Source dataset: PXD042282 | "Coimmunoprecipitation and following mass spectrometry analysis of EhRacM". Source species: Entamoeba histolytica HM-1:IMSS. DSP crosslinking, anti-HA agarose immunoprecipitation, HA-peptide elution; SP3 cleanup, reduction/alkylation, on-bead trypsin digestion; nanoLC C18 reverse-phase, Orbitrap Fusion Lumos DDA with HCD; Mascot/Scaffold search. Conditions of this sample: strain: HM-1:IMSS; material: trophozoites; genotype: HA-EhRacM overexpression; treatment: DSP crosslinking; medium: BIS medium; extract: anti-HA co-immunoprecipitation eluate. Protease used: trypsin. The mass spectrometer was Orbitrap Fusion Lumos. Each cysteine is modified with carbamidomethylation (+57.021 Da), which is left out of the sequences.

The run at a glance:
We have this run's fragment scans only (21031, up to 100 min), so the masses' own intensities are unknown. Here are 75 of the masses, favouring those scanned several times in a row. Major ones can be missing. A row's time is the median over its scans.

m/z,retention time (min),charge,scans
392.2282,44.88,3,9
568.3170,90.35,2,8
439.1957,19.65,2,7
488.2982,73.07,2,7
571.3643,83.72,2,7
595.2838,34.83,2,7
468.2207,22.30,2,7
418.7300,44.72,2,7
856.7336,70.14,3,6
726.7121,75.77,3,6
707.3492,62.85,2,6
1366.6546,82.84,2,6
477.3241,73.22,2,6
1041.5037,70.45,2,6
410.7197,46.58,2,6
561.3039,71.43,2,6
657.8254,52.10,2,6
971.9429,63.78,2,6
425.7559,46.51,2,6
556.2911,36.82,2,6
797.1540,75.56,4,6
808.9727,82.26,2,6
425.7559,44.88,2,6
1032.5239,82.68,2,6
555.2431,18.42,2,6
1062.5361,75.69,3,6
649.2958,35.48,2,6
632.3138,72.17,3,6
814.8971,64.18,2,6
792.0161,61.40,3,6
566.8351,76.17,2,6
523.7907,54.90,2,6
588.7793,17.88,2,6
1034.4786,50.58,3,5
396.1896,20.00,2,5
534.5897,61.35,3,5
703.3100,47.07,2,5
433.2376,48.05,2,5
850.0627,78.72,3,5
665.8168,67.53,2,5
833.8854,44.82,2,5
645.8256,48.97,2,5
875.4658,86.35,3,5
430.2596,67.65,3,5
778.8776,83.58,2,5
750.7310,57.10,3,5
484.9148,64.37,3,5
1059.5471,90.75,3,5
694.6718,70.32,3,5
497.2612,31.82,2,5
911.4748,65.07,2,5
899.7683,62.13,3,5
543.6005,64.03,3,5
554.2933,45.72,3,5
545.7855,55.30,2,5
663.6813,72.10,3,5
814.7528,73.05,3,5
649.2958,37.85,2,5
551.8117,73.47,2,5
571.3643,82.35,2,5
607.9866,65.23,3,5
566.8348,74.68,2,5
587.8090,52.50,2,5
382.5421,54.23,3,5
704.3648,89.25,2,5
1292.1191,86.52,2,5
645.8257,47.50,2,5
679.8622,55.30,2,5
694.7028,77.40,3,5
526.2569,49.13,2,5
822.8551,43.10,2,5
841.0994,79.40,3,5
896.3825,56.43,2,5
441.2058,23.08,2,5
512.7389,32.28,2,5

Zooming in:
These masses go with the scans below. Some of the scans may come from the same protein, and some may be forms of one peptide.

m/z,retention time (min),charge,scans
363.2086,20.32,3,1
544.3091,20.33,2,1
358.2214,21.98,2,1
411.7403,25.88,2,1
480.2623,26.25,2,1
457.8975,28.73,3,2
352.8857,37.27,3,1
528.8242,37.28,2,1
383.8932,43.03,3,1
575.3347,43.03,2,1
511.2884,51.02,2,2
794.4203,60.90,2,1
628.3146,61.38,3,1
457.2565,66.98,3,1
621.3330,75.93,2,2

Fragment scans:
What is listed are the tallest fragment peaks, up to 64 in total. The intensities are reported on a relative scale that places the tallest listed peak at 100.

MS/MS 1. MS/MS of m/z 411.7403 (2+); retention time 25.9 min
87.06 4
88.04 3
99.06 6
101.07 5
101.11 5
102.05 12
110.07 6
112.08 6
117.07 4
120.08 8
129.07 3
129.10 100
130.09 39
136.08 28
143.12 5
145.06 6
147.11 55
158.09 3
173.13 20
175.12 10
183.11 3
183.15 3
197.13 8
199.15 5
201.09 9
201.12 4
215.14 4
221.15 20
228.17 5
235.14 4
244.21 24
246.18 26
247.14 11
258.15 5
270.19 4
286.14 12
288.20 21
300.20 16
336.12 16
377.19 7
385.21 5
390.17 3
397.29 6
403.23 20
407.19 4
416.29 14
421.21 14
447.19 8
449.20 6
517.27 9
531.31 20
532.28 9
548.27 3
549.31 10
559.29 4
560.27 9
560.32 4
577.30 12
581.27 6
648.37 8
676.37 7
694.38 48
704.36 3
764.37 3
Marked peaks: 147.11 = y1, 246.18 = y2, 416.29 = y4, 531.31 = y5, 694.38 = y6, 407.19 = b3, 577.30 = b5, 676.37 = b6, 129.10 = y1-H2O, 130.09 = y1-NH3, 228.17 = y2-H2O, 390.17 = b3-NH3, 447.19 = b4-NH3, 559.29 = b5-H2O, 560.27 = b5-NH3, 101.11 = a1, 549.31 = a5, 648.37 = a6, 403.23 = precursor-NH3 2+, 286.14 = internal DGI, 336.12 = internal YDG, 385.21 = internal DGIV, 449.20 = internal YDGI, 88.04 = immonium D, 136.08 = immonium Y
Candidates:
* KYDGIVK [99%]
Source protein: Large ribosomal subunit protein uL4 (RPL4, O15594)

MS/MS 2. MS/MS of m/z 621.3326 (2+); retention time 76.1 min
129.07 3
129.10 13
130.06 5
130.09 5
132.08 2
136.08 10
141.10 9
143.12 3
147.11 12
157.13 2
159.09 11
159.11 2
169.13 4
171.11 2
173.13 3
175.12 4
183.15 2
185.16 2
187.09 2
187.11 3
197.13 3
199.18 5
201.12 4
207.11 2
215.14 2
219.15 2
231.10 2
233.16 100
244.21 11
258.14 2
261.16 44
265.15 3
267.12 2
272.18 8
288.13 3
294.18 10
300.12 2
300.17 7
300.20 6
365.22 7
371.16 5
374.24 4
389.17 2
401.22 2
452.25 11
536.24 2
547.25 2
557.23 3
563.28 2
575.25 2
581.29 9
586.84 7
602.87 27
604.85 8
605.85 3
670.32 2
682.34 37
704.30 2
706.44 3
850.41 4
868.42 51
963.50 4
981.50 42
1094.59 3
Marked peaks: 147.11 = y1, 294.18 = y2, 365.22 = y3, 452.25 = y4, 581.29 = y5, 682.34 = y6, 868.42 = y7, 981.50 = y8, 1094.59 = y9, 261.16 = b2, 374.24 = b3, 129.10 = y1-H2O, 130.09 = y1-NH3, 563.28 = y5-H2O, 850.41 = y7-H2O, 963.50 = y8-H2O, 233.16 = a2, 231.10 = internal TE, 272.18 = internal IW-CO, 288.13 = internal WT, 300.17 = internal IW, 389.17 = internal TESA, 401.22 = internal IWT, 159.09 = immonium W
Candidates:
* FIIWTESAFK [99%]
Source protein: Large ribosomal subunit protein uL4 (RPL4, O15594)

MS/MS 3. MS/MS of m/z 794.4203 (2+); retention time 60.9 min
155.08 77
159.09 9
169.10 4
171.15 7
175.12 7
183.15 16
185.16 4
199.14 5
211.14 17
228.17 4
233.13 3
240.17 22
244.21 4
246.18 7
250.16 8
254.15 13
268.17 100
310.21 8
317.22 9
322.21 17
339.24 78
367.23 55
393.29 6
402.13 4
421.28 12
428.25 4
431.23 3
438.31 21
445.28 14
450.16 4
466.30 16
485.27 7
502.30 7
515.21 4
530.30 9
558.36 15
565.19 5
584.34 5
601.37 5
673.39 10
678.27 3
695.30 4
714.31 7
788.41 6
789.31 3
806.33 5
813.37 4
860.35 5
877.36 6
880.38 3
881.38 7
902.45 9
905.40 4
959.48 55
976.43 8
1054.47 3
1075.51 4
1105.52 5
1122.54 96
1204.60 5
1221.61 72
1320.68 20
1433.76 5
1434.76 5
Marked peaks: 246.18 = y2, 317.22 = y3, 445.28 = y4, 558.36 = y5, 673.39 = y6, 788.41 = y7, 902.45 = y8, 959.48 = y9, 1122.54 = y10, 1221.61 = y11, 1320.68 = y12, 1433.76 = y13, 155.08 = b2, 268.17 = b3, 367.23 = b4, 466.30 = b5, 228.17 = y2-H2O, 428.25 = y4-NH3, 1105.52 = y10-NH3, 1204.60 = y11-NH3, 250.16 = b3-H2O, 240.17 = a3, 339.24 = a4, 438.31 = a5, 171.15 = internal VV-CO, 183.15 = internal PL-CO, 199.14 = internal VV, 211.14 = internal PL, 310.21 = internal PLV, 402.13 = internal GNDD, 450.16 = internal YGND, 1434.76 = y13 iso1
Candidates:
* GPLVVYGNDDLQAVK [99%]
Source protein: Large ribosomal subunit protein uL4 (RPL4, O15594)

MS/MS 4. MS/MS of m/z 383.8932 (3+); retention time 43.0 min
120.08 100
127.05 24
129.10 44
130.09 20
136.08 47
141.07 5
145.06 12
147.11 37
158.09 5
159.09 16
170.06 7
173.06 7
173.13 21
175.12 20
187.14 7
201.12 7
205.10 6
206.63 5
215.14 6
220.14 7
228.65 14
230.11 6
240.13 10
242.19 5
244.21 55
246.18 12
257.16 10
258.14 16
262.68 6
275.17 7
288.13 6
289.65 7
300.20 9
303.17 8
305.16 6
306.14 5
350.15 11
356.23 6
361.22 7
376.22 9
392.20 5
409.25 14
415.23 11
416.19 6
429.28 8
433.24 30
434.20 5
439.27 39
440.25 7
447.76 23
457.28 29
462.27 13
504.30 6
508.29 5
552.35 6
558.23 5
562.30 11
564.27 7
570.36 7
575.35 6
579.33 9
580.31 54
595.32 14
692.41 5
Marked peaks: 147.11 = y1, 275.17 = y2, 376.22 = y3, 433.24 = y4, 580.31 = y5, 242.19 = b2, 356.23 = b3, 457.28 = b4, 570.36 = b5, 129.10 = y1-H2O, 130.09 = y1-NH3, 257.16 = y2-H2O, 258.14 = y2-NH3, 415.23 = y4-H2O, 562.30 = y5-H2O, 439.27 = b4-H2O, 440.25 = b4-NH3, 220.14 = b4-H2O 2+, 552.35 = b5-H2O, 429.28 = a4, 205.10 = internal FG, 230.11 = internal TQ, 288.13 = internal FGT-H2O, 306.14 = internal FGT, 434.20 = internal FGTQ, 120.08 = immonium F
Candidates:
* KLNTIFGTQK [99%]
Source protein: Large ribosomal subunit protein uL4 (RPL4, O15594)

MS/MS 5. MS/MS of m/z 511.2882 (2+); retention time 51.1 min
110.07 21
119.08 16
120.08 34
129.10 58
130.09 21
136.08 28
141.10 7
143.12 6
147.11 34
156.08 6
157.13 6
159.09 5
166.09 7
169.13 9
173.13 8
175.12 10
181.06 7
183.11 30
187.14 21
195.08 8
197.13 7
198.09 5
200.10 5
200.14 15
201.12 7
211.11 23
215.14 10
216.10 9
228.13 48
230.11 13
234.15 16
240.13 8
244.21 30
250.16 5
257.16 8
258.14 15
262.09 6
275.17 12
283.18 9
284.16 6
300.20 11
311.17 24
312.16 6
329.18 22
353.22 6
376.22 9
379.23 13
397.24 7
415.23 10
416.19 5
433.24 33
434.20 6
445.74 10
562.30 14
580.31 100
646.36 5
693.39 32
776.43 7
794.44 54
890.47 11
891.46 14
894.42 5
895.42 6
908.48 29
Relative to scan 4, the neutral mass is about 128.10 Da lighter. Recurring here: scan 4's y1, y2, y3, y4 and y5. Moved by the same mass: scan 4's b3 to 228.13 (b2 here), b4 to 329.18 (b3 here).
Marked peaks: 147.11 = y1, 275.17 = y2, 376.22 = y3, 433.24 = y4, 580.31 = y5, 693.39 = y6, 794.44 = y7, 908.48 = y8, 228.13 = b2, 329.18 = b3, 646.36 = b6, 129.10 = y1-H2O, 130.09 = y1-NH3, 257.16 = y2-H2O, 258.14 = y2-NH3, 415.23 = y4-H2O, 562.30 = y5-H2O, 776.43 = y7-H2O, 890.47 = y8-H2O, 891.46 = y8-NH3, 445.74 = y8-H2O 2+, 211.11 = b2-NH3, 311.17 = b3-H2O, 312.16 = b3-NH3, 200.14 = a2, 187.14 = internal TI-CO, 197.13 = internal TI-H2O, 198.09 = internal NT-H2O, 215.14 = internal TI, 216.10 = internal NT, 230.11 = internal TQ, 434.20 = internal FGTQ, 120.08 = immonium F
Candidates:
* LNTIFGTQK [99%]
Source protein: Large ribosomal subunit protein uL4 (RPL4, O15594)

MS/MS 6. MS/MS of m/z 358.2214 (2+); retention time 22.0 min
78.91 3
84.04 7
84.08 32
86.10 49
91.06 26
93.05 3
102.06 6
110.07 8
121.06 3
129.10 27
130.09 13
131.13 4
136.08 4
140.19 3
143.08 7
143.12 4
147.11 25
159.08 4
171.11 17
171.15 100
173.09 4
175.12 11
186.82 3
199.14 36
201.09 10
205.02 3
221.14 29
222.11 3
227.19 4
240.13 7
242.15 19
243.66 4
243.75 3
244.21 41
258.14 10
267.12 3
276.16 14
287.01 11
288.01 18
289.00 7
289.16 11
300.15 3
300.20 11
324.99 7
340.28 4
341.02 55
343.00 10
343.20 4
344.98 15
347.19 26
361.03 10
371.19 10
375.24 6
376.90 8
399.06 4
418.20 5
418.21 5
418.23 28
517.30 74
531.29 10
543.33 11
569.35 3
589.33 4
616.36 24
Marked peaks: 147.11 = y1, 276.16 = y2, 347.19 = y3, 418.23 = y4, 517.30 = y5, 616.36 = y6, 199.14 = b2, 129.10 = y1-H2O, 130.09 = y1-NH3, 258.14 = y2-H2O, 171.15 = a2, 242.15 = internal VAA, 371.19 = internal VAAE, 84.04 = immonium E-H2O, 84.08 = immonium K-NH3, 102.06 = immonium E
Candidates:
* VVVAAEK [99%]
Source protein: Large ribosomal subunit protein uL4 (RPL4, O15594)

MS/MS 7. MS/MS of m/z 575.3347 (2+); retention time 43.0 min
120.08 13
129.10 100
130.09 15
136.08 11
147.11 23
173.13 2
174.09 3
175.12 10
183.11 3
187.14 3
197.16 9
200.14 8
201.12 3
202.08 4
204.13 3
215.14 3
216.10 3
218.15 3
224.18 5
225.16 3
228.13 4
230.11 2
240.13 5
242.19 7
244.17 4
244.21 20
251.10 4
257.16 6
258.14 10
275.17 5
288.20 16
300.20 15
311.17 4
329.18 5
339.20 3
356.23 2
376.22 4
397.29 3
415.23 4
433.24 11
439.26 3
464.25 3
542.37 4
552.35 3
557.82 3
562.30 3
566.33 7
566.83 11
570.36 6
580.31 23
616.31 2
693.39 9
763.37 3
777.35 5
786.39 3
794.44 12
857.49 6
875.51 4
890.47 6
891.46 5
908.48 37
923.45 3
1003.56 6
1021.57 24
The same neutral mass as scan 4, at another charge and at about the same time. Shared peaks include that scan's b2, b3, b5, y1, y2, y3, y4 and y5.
Marked peaks: 147.11 = y1, 275.17 = y2, 376.22 = y3, 433.24 = y4, 580.31 = y5, 693.39 = y6, 794.44 = y7, 908.48 = y8, 1021.57 = y9, 242.19 = b2, 356.23 = b3, 570.36 = b5, 875.51 = b8, 1003.56 = b9, 129.10 = y1-H2O, 130.09 = y1-NH3, 257.16 = y2-H2O, 258.14 = y2-NH3, 415.23 = y4-H2O, 562.30 = y5-H2O, 890.47 = y8-H2O, 891.46 = y8-NH3, 224.18 = b2-H2O, 225.16 = b2-NH3, 339.20 = b3-NH3, 439.26 = b4-H2O, 552.35 = b5-H2O, 857.49 = b8-H2O, 542.37 = a5, 566.33 = precursor-H2O 2+, 566.83 = precursor-NH3 2+, 187.14 = internal TI-CO, 200.14 = internal LN-CO, 215.14 = internal TI, 216.10 = internal NT, 228.13 = internal LN, 230.11 = internal TQ, 311.17 = internal LNT-H2O, 329.18 = internal LNT, 120.08 = immonium F
Candidates:
* KLNTIFGTQK [99%]
Source protein: Large ribosomal subunit protein uL4 (RPL4, O15594)

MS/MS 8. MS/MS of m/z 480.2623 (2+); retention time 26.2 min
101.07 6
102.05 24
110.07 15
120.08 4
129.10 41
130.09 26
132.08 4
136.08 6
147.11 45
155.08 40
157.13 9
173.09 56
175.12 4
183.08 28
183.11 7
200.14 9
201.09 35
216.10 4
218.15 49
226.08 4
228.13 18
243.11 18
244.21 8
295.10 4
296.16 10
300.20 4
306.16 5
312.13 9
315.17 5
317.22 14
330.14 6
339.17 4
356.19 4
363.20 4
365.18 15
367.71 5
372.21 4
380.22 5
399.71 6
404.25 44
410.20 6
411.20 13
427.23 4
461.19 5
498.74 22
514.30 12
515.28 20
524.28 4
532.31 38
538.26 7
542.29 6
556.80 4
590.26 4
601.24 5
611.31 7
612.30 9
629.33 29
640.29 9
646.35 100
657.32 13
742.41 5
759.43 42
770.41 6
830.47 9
Marked peaks: 147.11 = y1, 218.15 = y2, 317.22 = y3, 404.25 = y4, 532.31 = y5, 646.35 = y6, 759.43 = y7, 380.22 = y7 2+, 830.47 = y8, 201.09 = b2, 129.10 = y1-H2O, 130.09 = y1-NH3, 200.14 = y2-H2O, 514.30 = y5-H2O, 515.28 = y5-NH3, 629.33 = y6-NH3, 315.17 = y6-NH3 2+, 742.41 = y7-NH3, 183.08 = b2-H2O, 296.16 = b3-H2O, 410.20 = b4-H2O, 538.26 = b5-H2O, 102.05 = a1, 173.09 = a2, 216.10 = internal QS, 228.13 = internal LN, 243.11 = internal NQ, 312.13 = internal NQS-H2O, 330.14 = internal NQS, 356.19 = internal LNQ, 427.23 = internal ALNQ, 101.07 = immonium Q
Candidates:
* EALNQSVAK [99%]
Source protein: Large ribosomal subunit protein uL4 (RPL4, O15594)

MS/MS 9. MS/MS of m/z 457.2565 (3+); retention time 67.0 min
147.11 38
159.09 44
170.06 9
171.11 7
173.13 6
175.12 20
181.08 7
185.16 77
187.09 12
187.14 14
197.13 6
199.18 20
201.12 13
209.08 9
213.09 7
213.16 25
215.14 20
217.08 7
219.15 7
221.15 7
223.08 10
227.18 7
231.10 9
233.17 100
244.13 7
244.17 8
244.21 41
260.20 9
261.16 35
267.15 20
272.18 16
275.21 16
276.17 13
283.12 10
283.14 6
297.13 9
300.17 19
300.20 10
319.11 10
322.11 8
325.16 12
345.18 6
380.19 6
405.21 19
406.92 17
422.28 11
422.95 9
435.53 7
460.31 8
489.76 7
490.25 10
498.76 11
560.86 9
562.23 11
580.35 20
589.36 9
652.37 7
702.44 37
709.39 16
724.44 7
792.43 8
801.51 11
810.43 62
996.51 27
Against scan 2, this peptide measures about 128.10 Da heavier. Recurring here: scan 2's b2 and y1. Moved by the same mass: that scan's y2 to 422.28 (y3 here), y4 to 580.35 (y5 here), y5 to 709.39 (y6 here), y6 to 810.43 (y7 here), y7 to 996.51 (y8 here).
Marked peaks: 147.11 = y1, 275.21 = y2, 422.28 = y3, 580.35 = y5, 709.39 = y6, 810.43 = y7, 996.51 = y8, 498.76 = y8 2+, 261.16 = b2, 792.43 = y7-H2O, 489.76 = y8-H2O 2+, 490.25 = y8-NH3 2+, 233.17 = a2, 159.09 = immonium W
Candidates:
* FIIWTESAFKK [99%]
Source protein: Large ribosomal subunit protein uL4 (RPL4, O15594)

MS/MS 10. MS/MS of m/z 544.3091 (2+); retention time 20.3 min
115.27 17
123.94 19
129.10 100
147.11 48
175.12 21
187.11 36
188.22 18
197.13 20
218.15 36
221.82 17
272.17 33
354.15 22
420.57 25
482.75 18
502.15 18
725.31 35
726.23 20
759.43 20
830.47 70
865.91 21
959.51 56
Relative to scan 8, this peptide measures about 128.09 Da heavier. The peaks in common include scan 8's y1, y2, y7 and y8.
Marked peaks: 147.11 = y1, 218.15 = y2, 759.43 = y7, 830.47 = y8, 959.51 = y9, 129.10 = y1-H2O
Candidates:
* KEALNQSVAK [99%]
Source protein: Large ribosomal subunit protein uL4 (RPL4, O15594)

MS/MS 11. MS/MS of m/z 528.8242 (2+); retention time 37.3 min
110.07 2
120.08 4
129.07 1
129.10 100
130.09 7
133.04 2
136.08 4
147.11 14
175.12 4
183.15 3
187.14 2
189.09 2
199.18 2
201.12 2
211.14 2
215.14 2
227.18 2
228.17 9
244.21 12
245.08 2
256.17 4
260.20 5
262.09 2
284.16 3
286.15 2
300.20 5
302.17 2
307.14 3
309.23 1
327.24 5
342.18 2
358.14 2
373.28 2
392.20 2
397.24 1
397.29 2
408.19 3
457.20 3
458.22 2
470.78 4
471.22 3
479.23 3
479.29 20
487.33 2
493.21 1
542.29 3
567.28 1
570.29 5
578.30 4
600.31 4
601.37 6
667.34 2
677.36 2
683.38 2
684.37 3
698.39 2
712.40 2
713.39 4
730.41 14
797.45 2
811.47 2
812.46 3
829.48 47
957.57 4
Marked peaks: 147.11 = y1, 260.20 = y2, 373.28 = y3, 487.33 = y4, 601.37 = y5, 730.41 = y6, 829.48 = y7, 957.57 = y8, 479.29 = y8 2+, 228.17 = b2, 327.24 = b3, 684.37 = b6, 797.45 = b7, 129.10 = y1-H2O, 130.09 = y1-NH3, 712.40 = y6-H2O, 811.47 = y7-H2O, 812.46 = y7-NH3, 470.78 = y8-NH3 2+, 211.14 = b2-NH3, 309.23 = b3-H2O, 667.34 = b6-NH3, 199.18 = internal LL-CO, 227.18 = internal LL, 342.18 = internal NNL, 358.14 = internal ENN, 457.20 = internal VENN, 471.22 = internal ENNL
Candidates:
* VKVENNLLK [99%]
Source protein: Large ribosomal subunit protein uL4 (RPL4, O15594)

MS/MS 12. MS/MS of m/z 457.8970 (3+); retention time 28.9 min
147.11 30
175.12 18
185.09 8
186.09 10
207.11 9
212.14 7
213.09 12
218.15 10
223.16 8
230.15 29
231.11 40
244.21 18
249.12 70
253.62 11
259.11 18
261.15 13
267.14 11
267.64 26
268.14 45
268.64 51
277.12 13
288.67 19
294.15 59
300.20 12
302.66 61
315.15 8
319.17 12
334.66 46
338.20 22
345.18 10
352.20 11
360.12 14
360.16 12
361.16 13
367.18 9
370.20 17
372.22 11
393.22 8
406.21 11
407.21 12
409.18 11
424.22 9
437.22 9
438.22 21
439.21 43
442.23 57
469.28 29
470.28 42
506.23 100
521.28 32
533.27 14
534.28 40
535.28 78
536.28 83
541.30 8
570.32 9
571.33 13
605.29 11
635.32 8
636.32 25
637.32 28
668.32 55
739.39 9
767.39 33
Marked peaks: 147.11 = y1, 294.15 = y2, 409.18 = y3, 506.23 = y4, 253.62 = y4 2+, 605.29 = y5, 393.22 = b4, 521.28 = b5, 261.15 = b5 2+, 668.32 = b6, 334.66 = b6 2+, 767.39 = b7, 230.15 = y2-CH4SO, 277.12 = y2-NH3, 345.18 = y3-CH4SO, 442.23 = y4-CH4SO, 541.30 = y5-CH4SO, 739.39 = a7, 360.12 = internal PDM(ox)
Candidates:
* IAHAQM(ox)VVPDM(ox)K [99%]
Source protein: Large ribosomal subunit protein uL4 (RPL4, O15594)

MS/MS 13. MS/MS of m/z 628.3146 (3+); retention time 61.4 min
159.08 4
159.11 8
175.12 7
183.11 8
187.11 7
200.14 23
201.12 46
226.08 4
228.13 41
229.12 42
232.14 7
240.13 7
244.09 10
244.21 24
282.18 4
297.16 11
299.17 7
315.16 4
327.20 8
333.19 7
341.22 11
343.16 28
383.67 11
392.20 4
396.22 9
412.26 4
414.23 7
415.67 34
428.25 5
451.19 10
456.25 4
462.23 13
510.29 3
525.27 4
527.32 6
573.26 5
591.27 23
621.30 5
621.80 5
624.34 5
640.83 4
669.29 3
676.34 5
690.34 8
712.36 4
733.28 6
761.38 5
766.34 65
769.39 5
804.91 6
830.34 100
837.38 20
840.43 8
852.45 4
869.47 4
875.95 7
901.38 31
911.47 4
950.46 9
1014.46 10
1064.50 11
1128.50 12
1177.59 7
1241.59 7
Marked peaks: 175.12 = y1, 232.14 = y2, 733.28 = y6, 830.34 = y7, 415.67 = y7 2+, 901.38 = y8, 451.19 = y8 2+, 1014.46 = y9, 1128.50 = y10, 1241.59 = y11, 621.30 = y11 2+, 229.12 = b2, 343.16 = b3, 456.25 = b4, 869.47 = b8, 669.29 = y6-CH4SO, 766.34 = y7-CH4SO, 383.67 = y7-CH4SO 2+, 837.38 = y8-CH4SO, 950.46 = y9-CH4SO, 1064.50 = y10-CH4SO, 1177.59 = y11-CH4SO, 525.27 = b5-H2O, 624.34 = b6-H2O, 852.45 = b8-NH3, 201.12 = a2, 315.16 = a3, 428.25 = a4, 159.11 = internal SV-CO, 187.11 = internal SV, 200.14 = internal NL-CO, 226.08 = internal EN-H2O, 228.13 = internal NL, 244.09 = internal EN, 282.18 = internal LAP, 299.17 = internal NLA, 327.20 = internal VLN, 341.22 = internal LNL, 396.22 = internal NLAP, 412.26 = internal LNLA, 414.23 = internal NLSV, 621.80 = y11 2+ iso1
Candidates:
* VENLSVLNLAPGCHM(ox)GR [99%]
Source protein: Large ribosomal subunit protein uL4 (RPL4, O15594)

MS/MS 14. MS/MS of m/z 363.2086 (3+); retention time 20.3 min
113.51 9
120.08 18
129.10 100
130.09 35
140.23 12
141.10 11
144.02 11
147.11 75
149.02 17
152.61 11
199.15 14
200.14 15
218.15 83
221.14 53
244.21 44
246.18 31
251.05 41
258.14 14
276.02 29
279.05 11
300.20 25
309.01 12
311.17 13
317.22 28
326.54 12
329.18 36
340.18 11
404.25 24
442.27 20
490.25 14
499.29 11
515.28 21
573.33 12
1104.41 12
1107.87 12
Against scan 8, this peptide measures about 128.09 Da heavier. The peaks in common include scan 8's y1, y2, y3 and y4. Shifted by that mass: scan 8's b2 to 329.18 (b3 here).
Marked peaks: 147.11 = y1, 218.15 = y2, 317.22 = y3, 404.25 = y4, 258.14 = b2, 329.18 = b3, 442.27 = b4, 129.10 = y1-H2O, 130.09 = y1-NH3, 200.14 = y2-H2O, 515.28 = y5-NH3, 311.17 = b3-H2O
Candidates:
* KEALNQSVAK [99%]
Source protein: Large ribosomal subunit protein uL4 (RPL4, O15594)

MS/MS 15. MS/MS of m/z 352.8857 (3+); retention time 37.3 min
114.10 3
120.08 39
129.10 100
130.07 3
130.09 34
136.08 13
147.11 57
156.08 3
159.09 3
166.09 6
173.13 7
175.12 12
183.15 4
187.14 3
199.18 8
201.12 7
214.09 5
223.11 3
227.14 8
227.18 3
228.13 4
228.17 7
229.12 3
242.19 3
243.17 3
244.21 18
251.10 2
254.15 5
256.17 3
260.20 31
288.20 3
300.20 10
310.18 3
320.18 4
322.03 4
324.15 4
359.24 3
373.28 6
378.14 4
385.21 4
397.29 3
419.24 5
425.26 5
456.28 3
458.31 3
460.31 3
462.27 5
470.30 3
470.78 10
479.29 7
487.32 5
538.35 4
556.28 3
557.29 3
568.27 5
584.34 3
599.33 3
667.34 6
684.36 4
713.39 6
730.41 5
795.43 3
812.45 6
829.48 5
Same neutral mass as scan 11, at another charge and at about the same time. Shared peaks include that scan's b6, y1, y2, y3, y4, y6, y7 and y8 2+.
Marked peaks: 147.11 = y1, 260.20 = y2, 373.28 = y3, 187.14 = y3 2+, 487.32 = y4, 730.41 = y6, 829.48 = y7, 479.29 = y8 2+, 228.17 = b2, 456.28 = b4, 684.36 = b6, 129.10 = y1-H2O, 130.09 = y1-NH3, 242.19 = y2-H2O, 243.17 = y2-NH3, 470.30 = y4-NH3, 584.34 = y5-NH3, 713.39 = y6-NH3, 812.45 = y7-NH3, 470.78 = y8-NH3 2+, 667.34 = b6-NH3
Candidates:
* VKVENNLLK [99%]
Source protein: Large ribosomal subunit protein uL4 (RPL4, O15594)

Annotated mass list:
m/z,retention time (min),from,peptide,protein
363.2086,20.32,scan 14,KEALNQSVAK,RPL4
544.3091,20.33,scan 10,KEALNQSVAK,RPL4
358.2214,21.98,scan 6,VVVAAEK,RPL4
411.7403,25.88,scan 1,KYDGIVK,RPL4
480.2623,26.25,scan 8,EALNQSVAK,RPL4
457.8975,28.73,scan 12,IAHAQM(ox)VVPDM(ox)K,RPL4
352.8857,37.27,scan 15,VKVENNLLK,RPL4
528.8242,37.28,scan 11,VKVENNLLK,RPL4
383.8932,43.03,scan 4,KLNTIFGTQK,RPL4
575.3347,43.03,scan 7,KLNTIFGTQK,RPL4
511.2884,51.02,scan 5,LNTIFGTQK,RPL4
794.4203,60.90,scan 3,GPLVVYGNDDLQAVK,RPL4
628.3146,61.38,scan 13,VENLSVLNLAPGCHM(ox)GR,RPL4
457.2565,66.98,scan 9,FIIWTESAFKK,RPL4
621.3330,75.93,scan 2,FIIWTESAFK,RPL4

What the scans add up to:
- Scans 1, 2, 3, 4, 5, 6, 7, 8, 9, 10, 11, 12, 13, 14 and 15: 12 peptides of Large ribosomal subunit protein uL4 (RPL4, O15594). These scans cover residues 207-221, 234-270, 281-292, 294-300, 366-375, 390-398 and 413-419 of its 431 residues.